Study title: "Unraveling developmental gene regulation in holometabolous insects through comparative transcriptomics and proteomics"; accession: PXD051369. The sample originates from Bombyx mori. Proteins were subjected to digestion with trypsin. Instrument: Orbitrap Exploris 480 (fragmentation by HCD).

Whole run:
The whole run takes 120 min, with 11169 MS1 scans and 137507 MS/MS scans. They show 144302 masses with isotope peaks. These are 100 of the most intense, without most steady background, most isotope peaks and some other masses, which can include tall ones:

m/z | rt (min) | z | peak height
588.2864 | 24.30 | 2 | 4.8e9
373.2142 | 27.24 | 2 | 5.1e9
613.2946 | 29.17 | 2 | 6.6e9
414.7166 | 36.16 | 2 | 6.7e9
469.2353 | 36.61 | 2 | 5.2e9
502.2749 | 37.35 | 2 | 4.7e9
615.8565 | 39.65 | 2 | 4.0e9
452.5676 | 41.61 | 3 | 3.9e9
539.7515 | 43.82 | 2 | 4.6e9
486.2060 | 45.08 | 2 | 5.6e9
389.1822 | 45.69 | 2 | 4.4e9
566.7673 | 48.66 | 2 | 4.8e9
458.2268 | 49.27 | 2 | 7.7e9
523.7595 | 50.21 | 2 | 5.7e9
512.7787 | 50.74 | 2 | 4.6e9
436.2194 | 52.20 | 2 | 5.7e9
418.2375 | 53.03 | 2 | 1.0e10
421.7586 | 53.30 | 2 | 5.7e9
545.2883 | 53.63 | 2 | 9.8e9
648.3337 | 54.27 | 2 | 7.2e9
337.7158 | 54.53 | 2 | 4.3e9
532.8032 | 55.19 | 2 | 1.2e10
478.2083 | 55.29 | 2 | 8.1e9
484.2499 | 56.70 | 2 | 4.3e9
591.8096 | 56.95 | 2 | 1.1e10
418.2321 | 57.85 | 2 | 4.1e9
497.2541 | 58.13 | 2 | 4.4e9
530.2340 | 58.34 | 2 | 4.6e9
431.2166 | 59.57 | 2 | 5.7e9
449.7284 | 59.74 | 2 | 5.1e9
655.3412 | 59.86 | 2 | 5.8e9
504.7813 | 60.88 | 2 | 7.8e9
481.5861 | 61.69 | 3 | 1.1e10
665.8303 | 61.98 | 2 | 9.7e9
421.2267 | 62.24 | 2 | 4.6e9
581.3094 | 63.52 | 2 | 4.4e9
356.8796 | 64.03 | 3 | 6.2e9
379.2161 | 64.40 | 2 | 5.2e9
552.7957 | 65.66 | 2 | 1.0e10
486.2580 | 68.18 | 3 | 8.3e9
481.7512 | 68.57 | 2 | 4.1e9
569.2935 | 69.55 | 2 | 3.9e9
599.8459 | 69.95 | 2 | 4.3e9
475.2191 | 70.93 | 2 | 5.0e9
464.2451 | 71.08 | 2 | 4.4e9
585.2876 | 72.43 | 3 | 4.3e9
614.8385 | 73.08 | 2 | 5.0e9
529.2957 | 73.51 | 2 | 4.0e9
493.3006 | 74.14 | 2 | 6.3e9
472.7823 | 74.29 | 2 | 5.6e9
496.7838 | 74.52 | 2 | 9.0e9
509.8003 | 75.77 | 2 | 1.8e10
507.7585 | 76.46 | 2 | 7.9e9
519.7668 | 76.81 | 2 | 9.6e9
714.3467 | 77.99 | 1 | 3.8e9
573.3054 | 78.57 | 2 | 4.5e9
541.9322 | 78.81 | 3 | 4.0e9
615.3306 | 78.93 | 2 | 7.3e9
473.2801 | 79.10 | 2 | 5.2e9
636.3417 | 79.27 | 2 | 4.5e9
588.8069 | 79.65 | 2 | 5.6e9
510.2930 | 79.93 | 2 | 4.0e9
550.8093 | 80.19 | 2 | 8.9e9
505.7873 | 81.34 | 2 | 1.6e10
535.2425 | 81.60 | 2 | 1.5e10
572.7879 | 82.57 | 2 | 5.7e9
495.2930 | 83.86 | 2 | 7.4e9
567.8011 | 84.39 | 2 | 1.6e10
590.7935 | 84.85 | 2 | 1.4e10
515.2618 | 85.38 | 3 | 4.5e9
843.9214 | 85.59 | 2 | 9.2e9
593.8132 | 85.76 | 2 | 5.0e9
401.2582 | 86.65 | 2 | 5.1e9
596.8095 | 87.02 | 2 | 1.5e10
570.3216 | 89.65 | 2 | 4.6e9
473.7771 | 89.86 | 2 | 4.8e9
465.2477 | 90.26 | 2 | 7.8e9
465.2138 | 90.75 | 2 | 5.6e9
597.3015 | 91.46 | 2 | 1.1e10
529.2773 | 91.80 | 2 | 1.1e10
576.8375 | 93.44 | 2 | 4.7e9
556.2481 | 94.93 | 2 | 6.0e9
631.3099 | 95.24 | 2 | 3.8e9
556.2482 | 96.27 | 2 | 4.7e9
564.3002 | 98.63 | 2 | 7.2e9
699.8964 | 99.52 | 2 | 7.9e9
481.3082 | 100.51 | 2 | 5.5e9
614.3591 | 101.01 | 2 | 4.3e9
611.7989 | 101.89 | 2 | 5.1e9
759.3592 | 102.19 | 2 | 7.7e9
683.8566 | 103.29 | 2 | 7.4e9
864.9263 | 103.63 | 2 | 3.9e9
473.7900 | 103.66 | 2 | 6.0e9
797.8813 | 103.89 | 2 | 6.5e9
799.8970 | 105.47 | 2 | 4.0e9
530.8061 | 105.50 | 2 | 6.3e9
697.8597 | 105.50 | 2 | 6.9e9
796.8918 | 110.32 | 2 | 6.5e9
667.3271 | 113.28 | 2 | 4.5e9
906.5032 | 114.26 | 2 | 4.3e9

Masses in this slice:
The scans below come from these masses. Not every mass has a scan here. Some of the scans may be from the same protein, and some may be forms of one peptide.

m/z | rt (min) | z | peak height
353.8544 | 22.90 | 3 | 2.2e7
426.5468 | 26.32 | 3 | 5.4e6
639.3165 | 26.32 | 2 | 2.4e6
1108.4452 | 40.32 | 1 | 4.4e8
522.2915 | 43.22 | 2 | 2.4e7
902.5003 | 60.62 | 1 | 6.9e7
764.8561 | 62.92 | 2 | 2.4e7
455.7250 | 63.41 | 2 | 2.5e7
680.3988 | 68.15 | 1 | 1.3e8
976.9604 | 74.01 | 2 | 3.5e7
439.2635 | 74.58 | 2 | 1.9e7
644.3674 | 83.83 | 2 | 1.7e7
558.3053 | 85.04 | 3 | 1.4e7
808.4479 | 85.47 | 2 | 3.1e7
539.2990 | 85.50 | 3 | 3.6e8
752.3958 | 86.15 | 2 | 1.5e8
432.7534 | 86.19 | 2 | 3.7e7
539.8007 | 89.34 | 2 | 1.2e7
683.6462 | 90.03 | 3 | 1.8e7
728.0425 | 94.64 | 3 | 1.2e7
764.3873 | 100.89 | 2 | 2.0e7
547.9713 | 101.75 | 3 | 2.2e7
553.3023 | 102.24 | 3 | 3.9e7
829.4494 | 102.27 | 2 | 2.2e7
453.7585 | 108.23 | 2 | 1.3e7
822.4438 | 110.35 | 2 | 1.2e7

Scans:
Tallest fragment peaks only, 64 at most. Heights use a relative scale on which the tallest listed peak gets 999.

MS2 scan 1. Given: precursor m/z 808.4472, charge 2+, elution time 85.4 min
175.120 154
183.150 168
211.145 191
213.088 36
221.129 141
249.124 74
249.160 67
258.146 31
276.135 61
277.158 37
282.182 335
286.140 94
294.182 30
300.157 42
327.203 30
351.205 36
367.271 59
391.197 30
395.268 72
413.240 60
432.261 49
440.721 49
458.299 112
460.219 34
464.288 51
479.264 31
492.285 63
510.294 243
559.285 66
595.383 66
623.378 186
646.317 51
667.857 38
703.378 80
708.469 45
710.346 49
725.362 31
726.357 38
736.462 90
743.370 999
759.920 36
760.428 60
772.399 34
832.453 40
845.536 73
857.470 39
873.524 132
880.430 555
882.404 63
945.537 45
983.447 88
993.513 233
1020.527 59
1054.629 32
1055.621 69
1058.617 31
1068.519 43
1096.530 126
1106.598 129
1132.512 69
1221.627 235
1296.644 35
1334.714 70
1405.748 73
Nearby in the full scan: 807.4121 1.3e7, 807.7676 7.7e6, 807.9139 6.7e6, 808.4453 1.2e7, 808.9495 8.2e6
Matched peaks:
175.120 → y(1) +R
391.197 → y(3) +SE
559.285 → y(5) +PA
646.317 → y(6) +S
743.370 → y(7) +P
880.430 → y(8) +H
440.721 → y(8)^2
993.513 → y(9) +L
1106.598 → y(10) +L
1221.627 → y(11) +D
1334.714 → y(12) +I
667.857 → y(12)^2
1405.748 → y(13) +A
703.378 → y(13)^2
759.920 → y(14)^2 +L
211.145 → b(2) +PL
282.182 → b(3) +A
395.268 → b(4) +I
510.294 → b(5) +D
623.378 → b(6) +L
736.462 → b(7) +L
873.524 → b(8) +H
725.362 → y(7)-H2O
492.285 → b(5)-H2O
183.150 → a(2)
367.271 → a(4)
595.383 → a(6)
708.469 → a(7)
300.157 → internal AID
413.240 → internal LAID
479.264 → internal DLLH
760.428 → y(14)^2 M+1
Call: PLAIDLLHPSPASER
Confidence in the match: 99%
From: 40S ribosomal protein S27 (RpS27, Q5UAL6)

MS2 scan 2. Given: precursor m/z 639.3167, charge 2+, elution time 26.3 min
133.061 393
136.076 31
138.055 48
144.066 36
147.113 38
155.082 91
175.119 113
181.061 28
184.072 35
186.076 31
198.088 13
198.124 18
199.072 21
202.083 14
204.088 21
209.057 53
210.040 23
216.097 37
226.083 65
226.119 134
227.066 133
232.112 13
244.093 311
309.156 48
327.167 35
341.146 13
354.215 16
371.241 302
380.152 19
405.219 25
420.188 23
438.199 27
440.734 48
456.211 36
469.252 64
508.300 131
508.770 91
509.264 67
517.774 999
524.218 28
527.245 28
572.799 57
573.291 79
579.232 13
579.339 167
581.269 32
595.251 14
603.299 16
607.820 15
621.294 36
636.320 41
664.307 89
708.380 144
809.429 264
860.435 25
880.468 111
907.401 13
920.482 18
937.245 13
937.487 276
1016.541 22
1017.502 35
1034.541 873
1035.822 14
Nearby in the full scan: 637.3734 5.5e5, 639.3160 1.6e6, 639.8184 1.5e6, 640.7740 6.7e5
Matched peaks:
175.119 → y(1) +R
371.241 → y(3) +PV
508.300 → y(4) +H
579.339 → y(5) +A
708.380 → y(6) +E
809.429 → y(7) +T
405.219 → y(7)^2
880.468 → y(8) +A
440.734 → y(8)^2
937.487 → y(9) +G
469.252 → y(9)^2
1034.541 → y(10) +P
517.774 → y(10)^2
244.093 → b(2) +DQ
341.146 → b(3) +P
907.401 → b(9)
354.215 → y(3)-NH3
508.770 → y(10)-H2O^2
509.264 → y(10)-NH3^2
572.799 → y(11)-H2O^2
573.291 → y(11)-NH3^2
226.083 → b(2)-H2O
227.066 → b(2)-NH3
216.097 → a(2)
155.082 → internal PG
198.124 → internal QP-CO
226.119 → internal QP
327.167 → internal PGAT
456.211 → internal PGATE
527.245 → internal PGATEA
Call: DQPGATEAHPVR
Confidence in the match: 99%
From: Extradiol ring-cleavage dioxygenase class III enzyme subunit B domain-containing protein (A0A8R2C643)

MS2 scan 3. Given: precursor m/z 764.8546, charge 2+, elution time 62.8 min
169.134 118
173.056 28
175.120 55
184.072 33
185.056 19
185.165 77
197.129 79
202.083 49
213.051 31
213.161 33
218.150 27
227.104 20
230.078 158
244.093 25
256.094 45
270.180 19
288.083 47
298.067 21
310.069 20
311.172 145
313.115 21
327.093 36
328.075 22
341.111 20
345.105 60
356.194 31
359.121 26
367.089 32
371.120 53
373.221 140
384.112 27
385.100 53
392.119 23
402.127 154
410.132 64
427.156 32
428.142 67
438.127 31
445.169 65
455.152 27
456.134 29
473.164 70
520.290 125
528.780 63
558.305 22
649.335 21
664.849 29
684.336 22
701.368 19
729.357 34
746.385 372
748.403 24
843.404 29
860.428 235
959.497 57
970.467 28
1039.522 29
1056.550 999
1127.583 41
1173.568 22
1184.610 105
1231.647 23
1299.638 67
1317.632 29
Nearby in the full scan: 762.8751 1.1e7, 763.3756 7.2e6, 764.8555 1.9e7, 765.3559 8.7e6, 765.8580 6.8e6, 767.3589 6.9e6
Matched peaks:
175.120 → y(1) +R
373.221 → y(3) +PT
520.290 → y(4) +F
649.335 → y(5) +E
746.385 → y(6) +P
860.428 → y(7) +N
959.497 → y(8) +V
1056.550 → y(9) +P
528.780 → y(9)^2
1127.583 → y(10) +A
1184.610 → y(11) +G
1299.638 → y(12) +D
230.078 → b(2) +ND
345.105 → b(3) +D
402.127 → b(4) +G
473.164 → b(5) +A
356.194 → y(3)-NH3
729.357 → y(6)-NH3
843.404 → y(7)-NH3
1039.522 → y(9)-NH3
213.051 → b(2)-NH3
327.093 → b(3)-H2O
328.075 → b(3)-NH3
384.112 → b(4)-H2O
385.100 → b(4)-NH3
455.152 → b(5)-H2O
456.134 → b(5)-NH3
202.083 → a(2)
445.169 → a(5)
169.134 → internal PV-CO
173.056 → internal DG
197.129 → internal PV
227.104 → internal PE
244.093 → internal DGA
288.083 → internal DDG
311.172 → internal PVN
359.121 → internal DDGA
684.336 → internal PVNPEF
Call: NDDGAPVNPEFPTR
Confidence in the match: 99%
From: Signal recognition particle 19 kDa protein (Q1HQ41)

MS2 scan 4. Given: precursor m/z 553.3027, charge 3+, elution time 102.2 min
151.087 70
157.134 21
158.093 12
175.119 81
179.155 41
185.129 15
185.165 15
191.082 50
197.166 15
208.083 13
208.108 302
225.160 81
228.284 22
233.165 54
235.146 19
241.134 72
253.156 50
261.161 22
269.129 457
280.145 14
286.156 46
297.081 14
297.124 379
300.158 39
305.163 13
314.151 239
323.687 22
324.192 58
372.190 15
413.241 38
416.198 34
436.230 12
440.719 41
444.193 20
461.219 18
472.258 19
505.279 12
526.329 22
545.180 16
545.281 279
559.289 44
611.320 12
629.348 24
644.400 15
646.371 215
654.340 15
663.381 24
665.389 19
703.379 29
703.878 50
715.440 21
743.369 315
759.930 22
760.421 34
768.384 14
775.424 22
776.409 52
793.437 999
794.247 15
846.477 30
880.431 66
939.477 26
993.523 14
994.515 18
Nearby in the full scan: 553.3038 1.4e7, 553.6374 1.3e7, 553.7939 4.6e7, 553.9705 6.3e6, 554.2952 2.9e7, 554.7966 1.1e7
Relative to scan 1, the neutral mass is about 42.01 Da heavier. Recurring here: scan 1's y(1), y(5), y(7), y(8), y(8)^2, y(9), y(13)^2 and y(14)^2. Shifted by that mass: scan 1's b(2) to 253.156, b(3) to 324.192, b(6) to 665.389.
Matched peaks:
175.119 → y(1) +R
559.289 → y(5)
280.145 → y(5)^2
743.369 → y(7) +PS
372.190 → y(7)^2
880.431 → y(8) +H
440.719 → y(8)^2
993.523 → y(9) +L
611.320 → y(11)^2 +DL
703.379 → y(13)^2 +AI
759.930 → y(14)^2 +L
253.156 → b(2) +[Acetyl]-PL
324.192 → b(3) +A
665.389 → b(6) +IDL
158.093 → y(1)-NH3
286.156 → y(2)-H2O
545.281 → y(10)-NH3^2
235.146 → b(2)-H2O
225.160 → a(2)
300.158 → internal AID
413.241 → internal LAID
Call: [Acetyl]-PLAIDLLHPSPASER
Confidence in the match: 99%
From: 40S ribosomal protein S27 (RpS27, Q5UAL6)

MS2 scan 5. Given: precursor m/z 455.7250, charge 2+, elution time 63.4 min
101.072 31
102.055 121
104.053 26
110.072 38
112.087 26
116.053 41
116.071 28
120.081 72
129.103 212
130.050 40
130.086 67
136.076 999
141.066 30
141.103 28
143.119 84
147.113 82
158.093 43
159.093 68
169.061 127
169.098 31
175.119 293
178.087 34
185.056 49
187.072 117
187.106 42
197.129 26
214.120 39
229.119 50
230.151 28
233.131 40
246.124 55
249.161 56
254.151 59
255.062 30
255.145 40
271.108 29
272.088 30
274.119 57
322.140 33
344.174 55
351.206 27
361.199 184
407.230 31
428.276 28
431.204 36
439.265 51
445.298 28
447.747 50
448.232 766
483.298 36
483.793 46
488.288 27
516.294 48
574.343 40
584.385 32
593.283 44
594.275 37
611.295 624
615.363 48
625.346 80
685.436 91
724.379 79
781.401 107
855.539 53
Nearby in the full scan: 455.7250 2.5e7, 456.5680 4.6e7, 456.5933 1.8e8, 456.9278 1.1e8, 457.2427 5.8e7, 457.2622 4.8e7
Matched peaks:
175.119 → y(1) +R
361.199 → y(2) +W
448.232 → y(3) +S
611.295 → y(4) +Y
724.379 → y(5) +L
781.401 → y(6) +G
187.072 → b(2) +EG
158.093 → y(1)-NH3
344.174 → y(2)-NH3
431.204 → y(3)-NH3
593.283 → y(4)-H2O
169.061 → b(2)-H2O
102.055 → a(1)
246.124 → internal SW-CO
274.119 → internal SW
112.087 → immonium R-NH3
136.076 → immonium Y
159.093 → immonium W
Call: EGLYSWR
Confidence in the match: 99%
From: Extradiol ring-cleavage dioxygenase class III enzyme subunit B domain-containing protein (A0A8R2C643)

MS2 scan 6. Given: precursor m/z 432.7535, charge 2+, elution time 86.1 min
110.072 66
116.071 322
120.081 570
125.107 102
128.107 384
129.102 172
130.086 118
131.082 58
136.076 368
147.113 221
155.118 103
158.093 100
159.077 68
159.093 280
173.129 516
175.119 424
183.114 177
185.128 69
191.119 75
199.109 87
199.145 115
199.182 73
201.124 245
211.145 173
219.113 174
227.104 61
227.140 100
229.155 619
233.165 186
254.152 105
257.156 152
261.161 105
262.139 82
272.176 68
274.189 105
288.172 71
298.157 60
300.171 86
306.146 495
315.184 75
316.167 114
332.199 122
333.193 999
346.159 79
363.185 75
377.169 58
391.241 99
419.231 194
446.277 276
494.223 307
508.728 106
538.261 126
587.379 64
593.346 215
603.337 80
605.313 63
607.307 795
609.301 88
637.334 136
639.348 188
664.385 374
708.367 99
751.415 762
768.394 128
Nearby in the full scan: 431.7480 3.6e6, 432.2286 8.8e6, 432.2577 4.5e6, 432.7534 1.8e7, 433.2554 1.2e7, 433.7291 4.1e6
Matched peaks:
147.113 → y(1) +K
333.193 → y(2) +W
446.277 → y(3) +I
593.346 → y(4) +F
664.385 → y(5) +A
751.415 → y(6) +S
201.124 → b(2) +LS
419.231 → b(4) +AF
129.102 → y(1)-H2O
130.086 → y(1)-NH3
315.184 → y(2)-H2O
316.167 → y(2)-NH3
183.114 → b(2)-H2O
254.152 → b(3)-H2O
173.129 → a(2)
306.146 → internal SAF
332.199 → internal AFI
120.081 → immonium F
159.093 → immonium W
Call: LSAFIWK
Confidence in the match: 99%
From: Extradiol ring-cleavage dioxygenase class III enzyme subunit B domain-containing protein (A0A8R2C643)

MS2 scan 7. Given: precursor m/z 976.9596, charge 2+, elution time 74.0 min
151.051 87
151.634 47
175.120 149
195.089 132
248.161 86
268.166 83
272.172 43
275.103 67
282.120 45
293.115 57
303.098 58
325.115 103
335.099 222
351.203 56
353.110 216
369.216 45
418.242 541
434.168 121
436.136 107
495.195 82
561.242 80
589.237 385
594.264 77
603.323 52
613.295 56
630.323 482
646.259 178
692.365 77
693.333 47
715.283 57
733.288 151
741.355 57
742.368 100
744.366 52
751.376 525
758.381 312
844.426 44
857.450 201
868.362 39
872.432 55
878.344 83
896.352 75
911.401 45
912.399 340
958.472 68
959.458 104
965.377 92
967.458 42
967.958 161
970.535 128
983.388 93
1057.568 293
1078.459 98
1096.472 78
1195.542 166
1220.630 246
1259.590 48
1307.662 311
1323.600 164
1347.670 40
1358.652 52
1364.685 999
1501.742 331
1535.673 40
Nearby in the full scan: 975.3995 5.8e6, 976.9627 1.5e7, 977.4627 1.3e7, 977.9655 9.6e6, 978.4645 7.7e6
Matched peaks:
248.161 → y(2) +TK
1259.590 → y(10)
1358.652 → y(11) +V
495.195 → b(4)
594.264 → b(5) +V
693.333 → b(6) +V
967.458 → precursor-H2O^2
967.958 → precursor-H2O^2 M+1
Call: NQDHVVNTEFDEYLTK as its M+1 isotope
Confidence in the match: 55%
From: Extradiol ring-cleavage dioxygenase class III enzyme subunit B domain-containing protein (A0A8R2C643), if the peptide is right

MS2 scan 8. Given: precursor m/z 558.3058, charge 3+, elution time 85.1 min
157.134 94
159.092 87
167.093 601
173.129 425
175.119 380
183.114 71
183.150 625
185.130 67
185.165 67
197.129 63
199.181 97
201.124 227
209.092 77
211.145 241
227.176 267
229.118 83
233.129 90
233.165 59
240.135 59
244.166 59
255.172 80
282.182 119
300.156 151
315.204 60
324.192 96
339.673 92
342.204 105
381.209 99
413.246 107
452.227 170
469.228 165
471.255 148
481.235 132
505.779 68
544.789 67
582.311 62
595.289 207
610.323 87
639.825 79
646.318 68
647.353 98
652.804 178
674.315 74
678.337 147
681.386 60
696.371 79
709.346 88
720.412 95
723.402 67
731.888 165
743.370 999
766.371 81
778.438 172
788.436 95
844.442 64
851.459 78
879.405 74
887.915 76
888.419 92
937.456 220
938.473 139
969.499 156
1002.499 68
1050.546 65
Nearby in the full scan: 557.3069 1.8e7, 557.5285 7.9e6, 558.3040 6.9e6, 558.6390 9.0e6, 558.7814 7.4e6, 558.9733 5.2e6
Against scan 1, the neutral mass is about 57.02 Da heavier. Recurring here: that scan's b(2), b(3), y(1), y(6) and y(7). Shifted by that mass, divided by the ion's charge: that scan's y(8) to 937.456, y(8)^2 to 469.228, y(9) to 1050.546, y(12)^2 to 696.371, y(13)^2 to 731.888.
Matched peaks:
175.119 → y(1) +R
646.318 → y(6)
743.370 → y(7) +P
937.456 → y(8) +H[Carbamidomethyl]
469.228 → y(8)^2
1050.546 → y(9) +L
582.311 → y(10)^2 +L
639.825 → y(11)^2 +D
696.371 → y(12)^2 +I
731.888 → y(13)^2 +A
788.436 → y(14)^2 +L
211.145 → b(2) +PL
282.182 → b(3) +A
183.150 → a(2)
300.156 → internal AID
342.204 → internal IDL
Call: PLAIDLLH[Carbamidomethyl]PSPASER
Confidence in the match: 90%
From: 40S ribosomal protein S27 (RpS27, Q5UAL6)

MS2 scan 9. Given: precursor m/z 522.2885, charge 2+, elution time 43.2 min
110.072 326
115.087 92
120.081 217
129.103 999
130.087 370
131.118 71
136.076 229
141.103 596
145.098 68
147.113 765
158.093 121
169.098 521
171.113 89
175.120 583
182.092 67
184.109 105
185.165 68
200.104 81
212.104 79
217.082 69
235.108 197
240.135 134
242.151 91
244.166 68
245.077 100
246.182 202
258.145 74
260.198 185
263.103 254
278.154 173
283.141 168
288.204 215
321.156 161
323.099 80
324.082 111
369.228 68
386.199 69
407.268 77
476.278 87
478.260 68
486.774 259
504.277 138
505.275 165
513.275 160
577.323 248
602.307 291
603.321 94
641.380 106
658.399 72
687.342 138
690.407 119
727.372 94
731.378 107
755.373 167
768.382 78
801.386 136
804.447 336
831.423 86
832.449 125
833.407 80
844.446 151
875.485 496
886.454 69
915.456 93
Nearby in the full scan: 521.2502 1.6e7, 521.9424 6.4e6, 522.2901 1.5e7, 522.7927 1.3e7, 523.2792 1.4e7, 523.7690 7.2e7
Matched peaks: -
Call: no peptide assigned

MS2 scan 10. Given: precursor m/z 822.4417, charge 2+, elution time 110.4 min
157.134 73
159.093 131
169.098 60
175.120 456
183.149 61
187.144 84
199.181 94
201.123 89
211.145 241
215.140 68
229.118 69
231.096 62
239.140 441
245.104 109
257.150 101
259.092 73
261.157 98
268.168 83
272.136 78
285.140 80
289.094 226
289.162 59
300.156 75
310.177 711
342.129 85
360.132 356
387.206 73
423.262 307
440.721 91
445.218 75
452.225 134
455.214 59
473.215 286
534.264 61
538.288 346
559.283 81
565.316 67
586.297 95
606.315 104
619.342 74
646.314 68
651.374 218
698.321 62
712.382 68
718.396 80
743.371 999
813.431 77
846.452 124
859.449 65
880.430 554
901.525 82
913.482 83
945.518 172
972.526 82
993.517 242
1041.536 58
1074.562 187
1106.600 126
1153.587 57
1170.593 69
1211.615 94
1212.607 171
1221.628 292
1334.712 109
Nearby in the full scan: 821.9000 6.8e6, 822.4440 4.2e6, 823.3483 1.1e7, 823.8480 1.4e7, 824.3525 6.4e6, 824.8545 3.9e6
Relative to scan 1, this peptide measures about 27.99 Da heavier. Recurring here: scan 1's y(6), y(7), y(8), y(8)^2, y(9), y(10), y(11) and y(12). Moved by the same mass: that scan's b(2) to 239.140, b(3) to 310.177, b(4) to 423.262, b(5) to 538.288, b(6) to 651.374.
Matched peaks:
175.120 → y(1) +R
559.283 → y(5)
646.314 → y(6) +S
743.371 → y(7) +P
880.430 → y(8) +H
440.721 → y(8)^2
993.517 → y(9) +L
1106.600 → y(10) +L
1221.628 → y(11) +D
1334.712 → y(12) +I
239.140 → b(2) +[Formyl]-PL
310.177 → b(3) +A
423.262 → b(4) +I
538.288 → b(5) +D
651.374 → b(6) +L
901.525 → b(8) +LH
211.145 → a(2)
813.431 → precursor-H2O^2
169.098 → internal PA
201.123 → internal ID-CO
229.118 → internal ID
300.156 → internal AID
Call: [Formyl]-PLAIDLLHPSPASER
Confidence in the match: 85%
From: 40S ribosomal protein S27 (RpS27, Q5UAL6)

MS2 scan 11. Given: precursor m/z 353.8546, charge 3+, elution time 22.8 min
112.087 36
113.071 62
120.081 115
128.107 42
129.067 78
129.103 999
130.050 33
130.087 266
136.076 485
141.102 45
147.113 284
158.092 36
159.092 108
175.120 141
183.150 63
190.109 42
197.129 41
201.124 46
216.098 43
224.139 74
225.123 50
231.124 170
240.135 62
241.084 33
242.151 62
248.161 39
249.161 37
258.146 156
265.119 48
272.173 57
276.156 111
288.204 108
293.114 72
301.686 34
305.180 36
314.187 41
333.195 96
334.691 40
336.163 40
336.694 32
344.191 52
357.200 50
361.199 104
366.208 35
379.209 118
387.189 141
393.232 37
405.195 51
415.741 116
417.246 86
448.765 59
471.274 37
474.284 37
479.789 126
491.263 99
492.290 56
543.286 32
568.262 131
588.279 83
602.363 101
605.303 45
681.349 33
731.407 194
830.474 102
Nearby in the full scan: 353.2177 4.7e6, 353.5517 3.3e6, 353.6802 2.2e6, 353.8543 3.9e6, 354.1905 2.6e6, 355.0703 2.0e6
Matched peaks:
147.113 → y(1) +K
276.156 → y(2) +E
405.195 → y(3) +E
129.103 → y(1)-H2O
130.087 → y(1)-NH3
258.146 → y(2)-H2O
387.189 → y(3)-H2O
112.087 → immonium R-NH3
Call: QQRELEEK
Confidence in the match: 60%
From: WWC1-like helical hairpin domain-containing protein (A0A8R2GBK3), if the peptide is right

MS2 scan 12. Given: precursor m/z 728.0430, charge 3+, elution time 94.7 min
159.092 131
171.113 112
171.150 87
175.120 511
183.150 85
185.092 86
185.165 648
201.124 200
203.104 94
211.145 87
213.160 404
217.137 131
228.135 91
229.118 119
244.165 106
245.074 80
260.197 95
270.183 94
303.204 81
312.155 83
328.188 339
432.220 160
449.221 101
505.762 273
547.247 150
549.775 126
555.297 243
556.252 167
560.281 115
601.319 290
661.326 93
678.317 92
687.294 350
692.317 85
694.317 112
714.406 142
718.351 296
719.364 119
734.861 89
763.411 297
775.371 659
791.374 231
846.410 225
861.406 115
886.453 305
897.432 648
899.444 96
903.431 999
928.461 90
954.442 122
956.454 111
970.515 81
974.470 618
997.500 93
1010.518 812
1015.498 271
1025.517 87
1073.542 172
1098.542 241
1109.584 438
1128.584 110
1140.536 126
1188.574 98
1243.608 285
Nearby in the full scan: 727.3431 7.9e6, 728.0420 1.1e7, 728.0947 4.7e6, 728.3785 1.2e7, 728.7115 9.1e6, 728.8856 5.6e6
Matched peaks:
175.120 → y(1) +R
560.281 → y(5)
661.326 → y(6) +T
718.351 → y(7) +G
775.371 → y(8) +G
846.410 → y(9) +A
903.431 → y(10) +G
974.470 → y(11) +A
1073.542 → y(12) +V
556.252 → b(5)
687.294 → b(6) +M
897.432 → b(8) +PL
449.221 → b(8)^2
1010.518 → b(9) +I
505.762 → b(9)^2
1109.584 → b(10) +V
555.297 → b(10)^2
956.454 → y(11)-H2O
171.113 → internal VA
183.150 → internal PL-CO
185.165 → internal IV-CO
211.145 → internal PL
213.160 → internal IV
228.135 → internal VAG
270.183 → internal VVA
Call: AAEHFMPLIVVAGAGGTAQGER
Confidence in the match: 98%
From: Extradiol ring-cleavage dioxygenase class III enzyme subunit B domain-containing protein (A0A8R2C643)

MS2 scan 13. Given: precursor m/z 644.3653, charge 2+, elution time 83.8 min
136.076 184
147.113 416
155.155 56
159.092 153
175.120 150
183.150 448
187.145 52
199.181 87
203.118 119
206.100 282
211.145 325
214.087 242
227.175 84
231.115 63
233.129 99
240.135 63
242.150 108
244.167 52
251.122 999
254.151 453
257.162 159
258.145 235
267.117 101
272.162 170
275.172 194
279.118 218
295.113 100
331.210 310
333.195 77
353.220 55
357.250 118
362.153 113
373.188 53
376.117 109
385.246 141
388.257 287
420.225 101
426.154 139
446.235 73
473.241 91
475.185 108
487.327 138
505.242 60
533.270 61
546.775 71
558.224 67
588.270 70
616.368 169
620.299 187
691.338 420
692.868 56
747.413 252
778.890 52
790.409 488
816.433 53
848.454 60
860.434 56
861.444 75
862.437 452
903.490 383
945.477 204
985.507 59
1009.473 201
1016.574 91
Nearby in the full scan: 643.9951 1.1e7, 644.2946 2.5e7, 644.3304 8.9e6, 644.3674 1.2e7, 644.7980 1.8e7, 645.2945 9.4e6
Matched peaks: -
Call: unknown
Part of the spectrum fits: MFM[Oxidation]NMEVLQK [z=2] - y(1) 147.113, y(2) 275.172, b(2) 279.118, y(3) 388.257, b(3) 426.154, y(4) 487.327, y(5) 616.368, y(7) 861.444

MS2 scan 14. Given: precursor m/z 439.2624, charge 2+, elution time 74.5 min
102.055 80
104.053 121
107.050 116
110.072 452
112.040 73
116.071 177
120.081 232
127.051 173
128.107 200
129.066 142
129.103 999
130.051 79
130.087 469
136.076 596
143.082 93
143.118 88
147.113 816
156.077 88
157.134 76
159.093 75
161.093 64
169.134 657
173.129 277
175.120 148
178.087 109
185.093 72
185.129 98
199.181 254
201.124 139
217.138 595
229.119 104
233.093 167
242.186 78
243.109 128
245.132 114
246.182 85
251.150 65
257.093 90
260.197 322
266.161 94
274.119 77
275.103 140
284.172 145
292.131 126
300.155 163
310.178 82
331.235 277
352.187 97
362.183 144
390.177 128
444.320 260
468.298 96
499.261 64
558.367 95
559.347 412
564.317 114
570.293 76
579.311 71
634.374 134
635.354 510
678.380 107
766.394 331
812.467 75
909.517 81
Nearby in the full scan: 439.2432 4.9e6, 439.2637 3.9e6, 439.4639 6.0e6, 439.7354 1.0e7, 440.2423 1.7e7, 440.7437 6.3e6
Matched peaks: -
Call: unidentified

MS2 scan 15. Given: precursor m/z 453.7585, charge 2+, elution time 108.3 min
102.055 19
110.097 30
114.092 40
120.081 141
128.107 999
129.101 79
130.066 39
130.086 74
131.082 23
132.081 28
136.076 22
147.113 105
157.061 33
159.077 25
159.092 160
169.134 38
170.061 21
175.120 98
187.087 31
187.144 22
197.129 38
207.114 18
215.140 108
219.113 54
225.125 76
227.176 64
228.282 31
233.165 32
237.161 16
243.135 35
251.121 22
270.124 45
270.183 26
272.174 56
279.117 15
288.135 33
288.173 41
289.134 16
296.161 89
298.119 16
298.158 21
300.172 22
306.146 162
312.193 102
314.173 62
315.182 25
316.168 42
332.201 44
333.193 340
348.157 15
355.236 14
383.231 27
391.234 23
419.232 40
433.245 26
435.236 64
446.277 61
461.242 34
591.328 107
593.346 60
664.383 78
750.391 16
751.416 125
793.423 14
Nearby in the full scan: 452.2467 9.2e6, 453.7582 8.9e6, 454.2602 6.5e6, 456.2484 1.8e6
Compared with scan 6, this peptide measures about 42.01 Da heavier. The peaks in common include that scan's y(1), y(2), y(3), y(4), y(5) and y(6). Moved by the same mass: that scan's b(2) to 243.135, b(4) to 461.242.
Matched peaks:
147.113 → y(1) +K
333.193 → y(2) +W
446.277 → y(3) +I
593.346 → y(4) +F
664.383 → y(5) +A
751.416 → y(6) +S
243.135 → b(2) +[Acetyl]-LS
314.173 → b(3) +A
461.242 → b(4) +F
130.086 → y(1)-NH3
315.182 → y(2)-H2O
316.168 → y(2)-NH3
225.125 → b(2)-H2O
296.161 → b(3)-H2O
128.107 → a(1)
215.140 → a(2)
433.245 → a(4)
131.082 → internal SA-CO
159.077 → internal SA
219.113 → internal AF
288.135 → internal SAF-H2O
300.172 → internal IW
306.146 → internal SAF
332.201 → internal AFI
419.232 → internal SAFI
120.081 → immonium F
159.092 → immonium W
Call: [Acetyl]-LSAFIWK
Confidence in the match: 90%
From: Extradiol ring-cleavage dioxygenase class III enzyme subunit B domain-containing protein (A0A8R2C643)

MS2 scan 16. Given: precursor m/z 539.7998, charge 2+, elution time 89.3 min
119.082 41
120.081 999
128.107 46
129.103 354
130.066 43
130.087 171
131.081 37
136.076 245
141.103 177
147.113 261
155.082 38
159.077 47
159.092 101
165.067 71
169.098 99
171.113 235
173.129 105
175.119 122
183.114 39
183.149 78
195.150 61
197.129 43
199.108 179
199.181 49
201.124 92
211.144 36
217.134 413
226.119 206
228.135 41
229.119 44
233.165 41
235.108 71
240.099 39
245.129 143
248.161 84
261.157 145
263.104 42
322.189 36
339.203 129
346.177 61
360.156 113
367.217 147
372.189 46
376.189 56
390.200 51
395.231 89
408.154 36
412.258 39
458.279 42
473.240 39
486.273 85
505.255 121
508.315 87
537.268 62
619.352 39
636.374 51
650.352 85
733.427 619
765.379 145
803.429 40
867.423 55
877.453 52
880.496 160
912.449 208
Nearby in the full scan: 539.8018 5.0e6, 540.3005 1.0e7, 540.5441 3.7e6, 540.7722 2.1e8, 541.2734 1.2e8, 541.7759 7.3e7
Matched peaks:
147.113 → y(1) +K
248.161 → y(2) +T
395.231 → y(3) +F
508.315 → y(4) +I
636.374 → y(5) +Q
733.427 → y(6) +P
367.217 → y(6)^2
880.496 → y(7) +F
199.108 → b(2) +TP
346.177 → b(3) +F
129.103 → y(1)-H2O
130.087 → y(1)-NH3
619.352 → y(5)-NH3
171.113 → a(2)
217.134 → internal PF-CO
226.119 → internal PQ
245.129 → internal PF
339.203 → internal PQI
486.273 → internal FPQI
120.081 → immonium F
Call: TPFPQIFTK
Confidence in the match: 99%
From: Protein misato (A0A8R2ARS5)

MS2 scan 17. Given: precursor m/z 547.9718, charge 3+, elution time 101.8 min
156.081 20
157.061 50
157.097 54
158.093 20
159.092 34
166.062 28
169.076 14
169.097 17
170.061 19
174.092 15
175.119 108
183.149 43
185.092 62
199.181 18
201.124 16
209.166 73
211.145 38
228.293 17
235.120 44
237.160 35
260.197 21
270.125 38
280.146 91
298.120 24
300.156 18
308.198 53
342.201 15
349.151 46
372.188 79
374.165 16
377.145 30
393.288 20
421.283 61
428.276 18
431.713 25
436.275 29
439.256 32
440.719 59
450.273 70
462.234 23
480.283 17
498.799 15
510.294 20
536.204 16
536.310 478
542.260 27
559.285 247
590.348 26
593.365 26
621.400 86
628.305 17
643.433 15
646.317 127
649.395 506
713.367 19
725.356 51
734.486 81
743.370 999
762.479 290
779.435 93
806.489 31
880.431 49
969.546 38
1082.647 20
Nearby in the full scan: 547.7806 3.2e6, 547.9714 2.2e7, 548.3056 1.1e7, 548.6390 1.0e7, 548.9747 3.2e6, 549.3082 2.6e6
Compared with scan 1, this peptide measures about 26.01 Da heavier. The peaks in common include scan 1's y(1), y(5), y(6), y(7), y(8) and y(8)^2. Shifted by that mass: that scan's b(2) to 237.160, b(3) to 308.198, b(4) to 421.283, b(5) to 536.310, b(6) to 649.395.
Matched peaks:
175.119 → y(1) +R
462.234 → y(4) +ASE
559.285 → y(5) +P
280.146 → y(5)^2
646.317 → y(6) +S
743.370 → y(7) +P
372.188 → y(7)^2
880.431 → y(8) +H
440.719 → y(8)^2
237.160 → b(2) +[Delta:H(2)C(2)]-PL
308.198 → b(3) +A
421.283 → b(4) +I
536.310 → b(5) +D
649.395 → b(6) +L
762.479 → b(7) +L
450.273 → b(8)^2 +H
498.799 → b(9)^2 +P
158.093 → y(1)-NH3
374.165 → y(3)-NH3
542.260 → y(5)-NH3
628.305 → y(6)-H2O
725.356 → y(7)-H2O
431.713 → y(8)-H2O^2
209.166 → a(2)
393.288 → a(4)
621.400 → a(6)
734.486 → a(7)
157.097 → internal PS-CO
169.097 → internal PA
185.092 → internal PS
235.120 → internal HP
300.156 → internal AID
342.201 → internal IDL
Call: [Delta:H(2)C(2)]-PLAIDLLHPSPASER
Confidence in the match: 90%
From: 40S ribosomal protein S27 (RpS27, Q5UAL6)

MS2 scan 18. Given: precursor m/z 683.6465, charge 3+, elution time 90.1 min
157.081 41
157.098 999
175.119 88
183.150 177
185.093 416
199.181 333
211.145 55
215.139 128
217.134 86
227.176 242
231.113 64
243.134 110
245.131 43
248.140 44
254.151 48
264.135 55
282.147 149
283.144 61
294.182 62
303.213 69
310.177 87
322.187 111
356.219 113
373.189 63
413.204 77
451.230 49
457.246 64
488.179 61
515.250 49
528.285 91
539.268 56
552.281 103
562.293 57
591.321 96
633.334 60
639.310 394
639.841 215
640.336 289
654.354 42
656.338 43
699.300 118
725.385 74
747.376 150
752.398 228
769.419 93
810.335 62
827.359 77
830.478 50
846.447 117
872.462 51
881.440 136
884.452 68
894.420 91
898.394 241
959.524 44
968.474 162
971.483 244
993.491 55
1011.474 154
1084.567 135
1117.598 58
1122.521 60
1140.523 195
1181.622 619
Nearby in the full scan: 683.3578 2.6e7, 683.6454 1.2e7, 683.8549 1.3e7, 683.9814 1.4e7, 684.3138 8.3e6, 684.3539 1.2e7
Matched peaks: -
Call: unassigned
Part of the spectrum fits: SPPISDLQAFYK [z=2] - b(2) 185.093, b(3) 282.147, y(2) 310.177, y(3) 457.246, y(4) 528.285, y(5) 656.338, y(6) 769.419, y(7) 884.452, y(8) 971.483, y(9) 1084.567, y(10) 1181.622

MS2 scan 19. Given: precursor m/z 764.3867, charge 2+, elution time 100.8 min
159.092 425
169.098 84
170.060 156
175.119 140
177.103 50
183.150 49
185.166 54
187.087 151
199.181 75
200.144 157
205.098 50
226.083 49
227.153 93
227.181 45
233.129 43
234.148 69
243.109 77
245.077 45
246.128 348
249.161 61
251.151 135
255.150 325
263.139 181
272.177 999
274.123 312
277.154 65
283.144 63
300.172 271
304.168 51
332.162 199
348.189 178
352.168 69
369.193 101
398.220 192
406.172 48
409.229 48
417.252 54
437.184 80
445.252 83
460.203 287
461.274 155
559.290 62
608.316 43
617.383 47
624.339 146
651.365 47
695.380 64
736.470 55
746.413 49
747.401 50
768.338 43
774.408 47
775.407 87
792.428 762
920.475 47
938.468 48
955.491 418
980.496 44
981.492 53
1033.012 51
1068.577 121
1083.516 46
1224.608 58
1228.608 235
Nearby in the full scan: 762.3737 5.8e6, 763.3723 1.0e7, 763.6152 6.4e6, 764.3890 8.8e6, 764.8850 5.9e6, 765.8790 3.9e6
Matched peaks:
234.148 → y(2) +SK
348.189 → y(3) +N
461.274 → y(4) +L
624.339 → y(5) +Y
695.380 → y(6) +A
792.428 → y(7) +P
955.491 → y(8) +Y
1068.577 → y(9) +I
1228.608 → y(10) +C[Carbamidomethyl]
300.172 → b(2) +WI
460.203 → b(3) +C[Carbamidomethyl]
775.407 → y(7)-NH3
938.468 → y(8)-NH3
272.177 → a(2)
169.098 → internal PA
246.128 → internal IC[Carbamidomethyl]-CO
249.161 → internal IY-CO
274.123 → internal IC[Carbamidomethyl]
277.154 → internal IY
332.162 → internal YPA
437.184 → internal C[Carbamidomethyl]IY
559.290 → internal PAYLN
159.092 → immonium W
Call: WIC[Carbamidomethyl]IYPAYLNSK
Confidence in the match: 99%
From: Signal recognition particle 19 kDa protein (Q1HQ41)

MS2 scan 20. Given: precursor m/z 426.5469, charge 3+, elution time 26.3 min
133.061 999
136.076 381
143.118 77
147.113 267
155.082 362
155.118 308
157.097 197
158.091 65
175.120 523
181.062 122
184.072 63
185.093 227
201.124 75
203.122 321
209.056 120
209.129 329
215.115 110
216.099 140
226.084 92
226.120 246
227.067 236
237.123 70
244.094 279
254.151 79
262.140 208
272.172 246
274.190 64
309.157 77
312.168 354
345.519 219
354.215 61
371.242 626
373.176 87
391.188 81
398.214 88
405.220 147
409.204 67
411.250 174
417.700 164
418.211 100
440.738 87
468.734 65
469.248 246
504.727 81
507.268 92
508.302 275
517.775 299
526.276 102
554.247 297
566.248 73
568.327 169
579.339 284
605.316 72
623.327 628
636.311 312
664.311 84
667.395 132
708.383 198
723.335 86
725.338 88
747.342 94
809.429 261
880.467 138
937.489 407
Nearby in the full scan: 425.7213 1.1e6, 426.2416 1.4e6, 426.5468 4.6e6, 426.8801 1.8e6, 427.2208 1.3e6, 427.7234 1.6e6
The same neutral mass as scan 2, at another charge and at about the same time. The peaks in common include that scan's y(6), y(7), y(7)^2, y(8), y(8)^2, y(9), y(9)^2 and y(10)^2.
Matched peaks:
175.120 → y(1) +R
274.190 → y(2) +V
371.242 → y(3) +P
508.302 → y(4) +H
579.339 → y(5) +A
708.383 → y(6) +E
809.429 → y(7) +T
405.220 → y(7)^2
880.467 → y(8) +A
440.738 → y(8)^2
937.489 → y(9) +G
469.248 → y(9)^2
517.775 → y(10)^2 +P
345.519 → y(10)^3
244.094 → b(2) +DQ
158.091 → y(1)-NH3
354.215 → y(3)-NH3
226.084 → b(2)-H2O
227.067 → b(2)-NH3
216.099 → a(2)
226.120 → internal PGA
373.176 → internal ATEA
Call: DQPGATEAHPVR
Confidence in the match: 99%
From: Extradiol ring-cleavage dioxygenase class III enzyme subunit B domain-containing protein (A0A8R2C643)

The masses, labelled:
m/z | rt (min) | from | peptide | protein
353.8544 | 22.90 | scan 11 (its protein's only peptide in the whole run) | QQRELEEK (uncertain) | WWC1-like helical hairpin domain-containing protein (A0A8R2GBK3), if the peptide is right (rests on one peptide)
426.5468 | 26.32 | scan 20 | DQPGATEAHPVR | Extradiol ring-cleavage dioxygenase class III enzyme subunit B domain-containing protein (A0A8R2C643)
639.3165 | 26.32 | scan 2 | DQPGATEAHPVR | Extradiol ring-cleavage dioxygenase class III enzyme subunit B domain-containing protein (A0A8R2C643)
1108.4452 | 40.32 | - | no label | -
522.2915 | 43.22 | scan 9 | no label | -
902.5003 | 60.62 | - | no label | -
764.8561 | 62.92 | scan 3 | NDDGAPVNPEFPTR | Signal recognition particle 19 kDa protein (Q1HQ41)
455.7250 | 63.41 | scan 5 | EGLYSWR | Extradiol ring-cleavage dioxygenase class III enzyme subunit B domain-containing protein (A0A8R2C643)
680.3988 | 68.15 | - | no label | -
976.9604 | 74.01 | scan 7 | NQDHVVNTEFDEYLTK as its M+1 isotope (uncertain) | Extradiol ring-cleavage dioxygenase class III enzyme subunit B domain-containing protein (A0A8R2C643), if the peptide is right
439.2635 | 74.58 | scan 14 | no label | -
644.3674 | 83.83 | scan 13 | no label | -
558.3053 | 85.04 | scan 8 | PLAIDLLH[Carbamidomethyl]PSPASER | RpS27
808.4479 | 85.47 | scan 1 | PLAIDLLHPSPASER | RpS27
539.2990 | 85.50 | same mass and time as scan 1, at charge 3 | PLAIDLLHPSPASER | RpS27
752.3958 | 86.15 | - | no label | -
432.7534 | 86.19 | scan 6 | LSAFIWK | Extradiol ring-cleavage dioxygenase class III enzyme subunit B domain-containing protein (A0A8R2C643)
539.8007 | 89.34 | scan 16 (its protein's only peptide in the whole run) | TPFPQIFTK | Protein misato (A0A8R2ARS5) (rests on one peptide)
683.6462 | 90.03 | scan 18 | no label | -
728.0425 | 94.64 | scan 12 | AAEHFMPLIVVAGAGGTAQGER | Extradiol ring-cleavage dioxygenase class III enzyme subunit B domain-containing protein (A0A8R2C643)
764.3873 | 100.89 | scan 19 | WIC[Carbamidomethyl]IYPAYLNSK | Signal recognition particle 19 kDa protein (Q1HQ41)
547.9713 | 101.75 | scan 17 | [Delta:H(2)C(2)]-PLAIDLLHPSPASER | RpS27
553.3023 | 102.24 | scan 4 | [Acetyl]-PLAIDLLHPSPASER | RpS27
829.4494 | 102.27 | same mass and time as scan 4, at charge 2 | [Acetyl]-PLAIDLLHPSPASER | RpS27
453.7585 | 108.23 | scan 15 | [Acetyl]-LSAFIWK | Extradiol ring-cleavage dioxygenase class III enzyme subunit B domain-containing protein (A0A8R2C643)
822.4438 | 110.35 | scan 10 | [Formyl]-PLAIDLLHPSPASER | RpS27

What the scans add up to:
- Scans 2, 5, 6, 12, 15 and 20: 4 peptides of Extradiol ring-cleavage dioxygenase class III enzyme subunit B domain-containing protein (A0A8R2C643). These scans cover residues 248-288 and 300-306 of its 308 residues. Scan 7 may belong here too.
- Scans 3 and 19: 2 peptides of Signal recognition particle 19 kDa protein (Q1HQ41). These scans cover residues 20-31 and 92-105 of its 148 residues.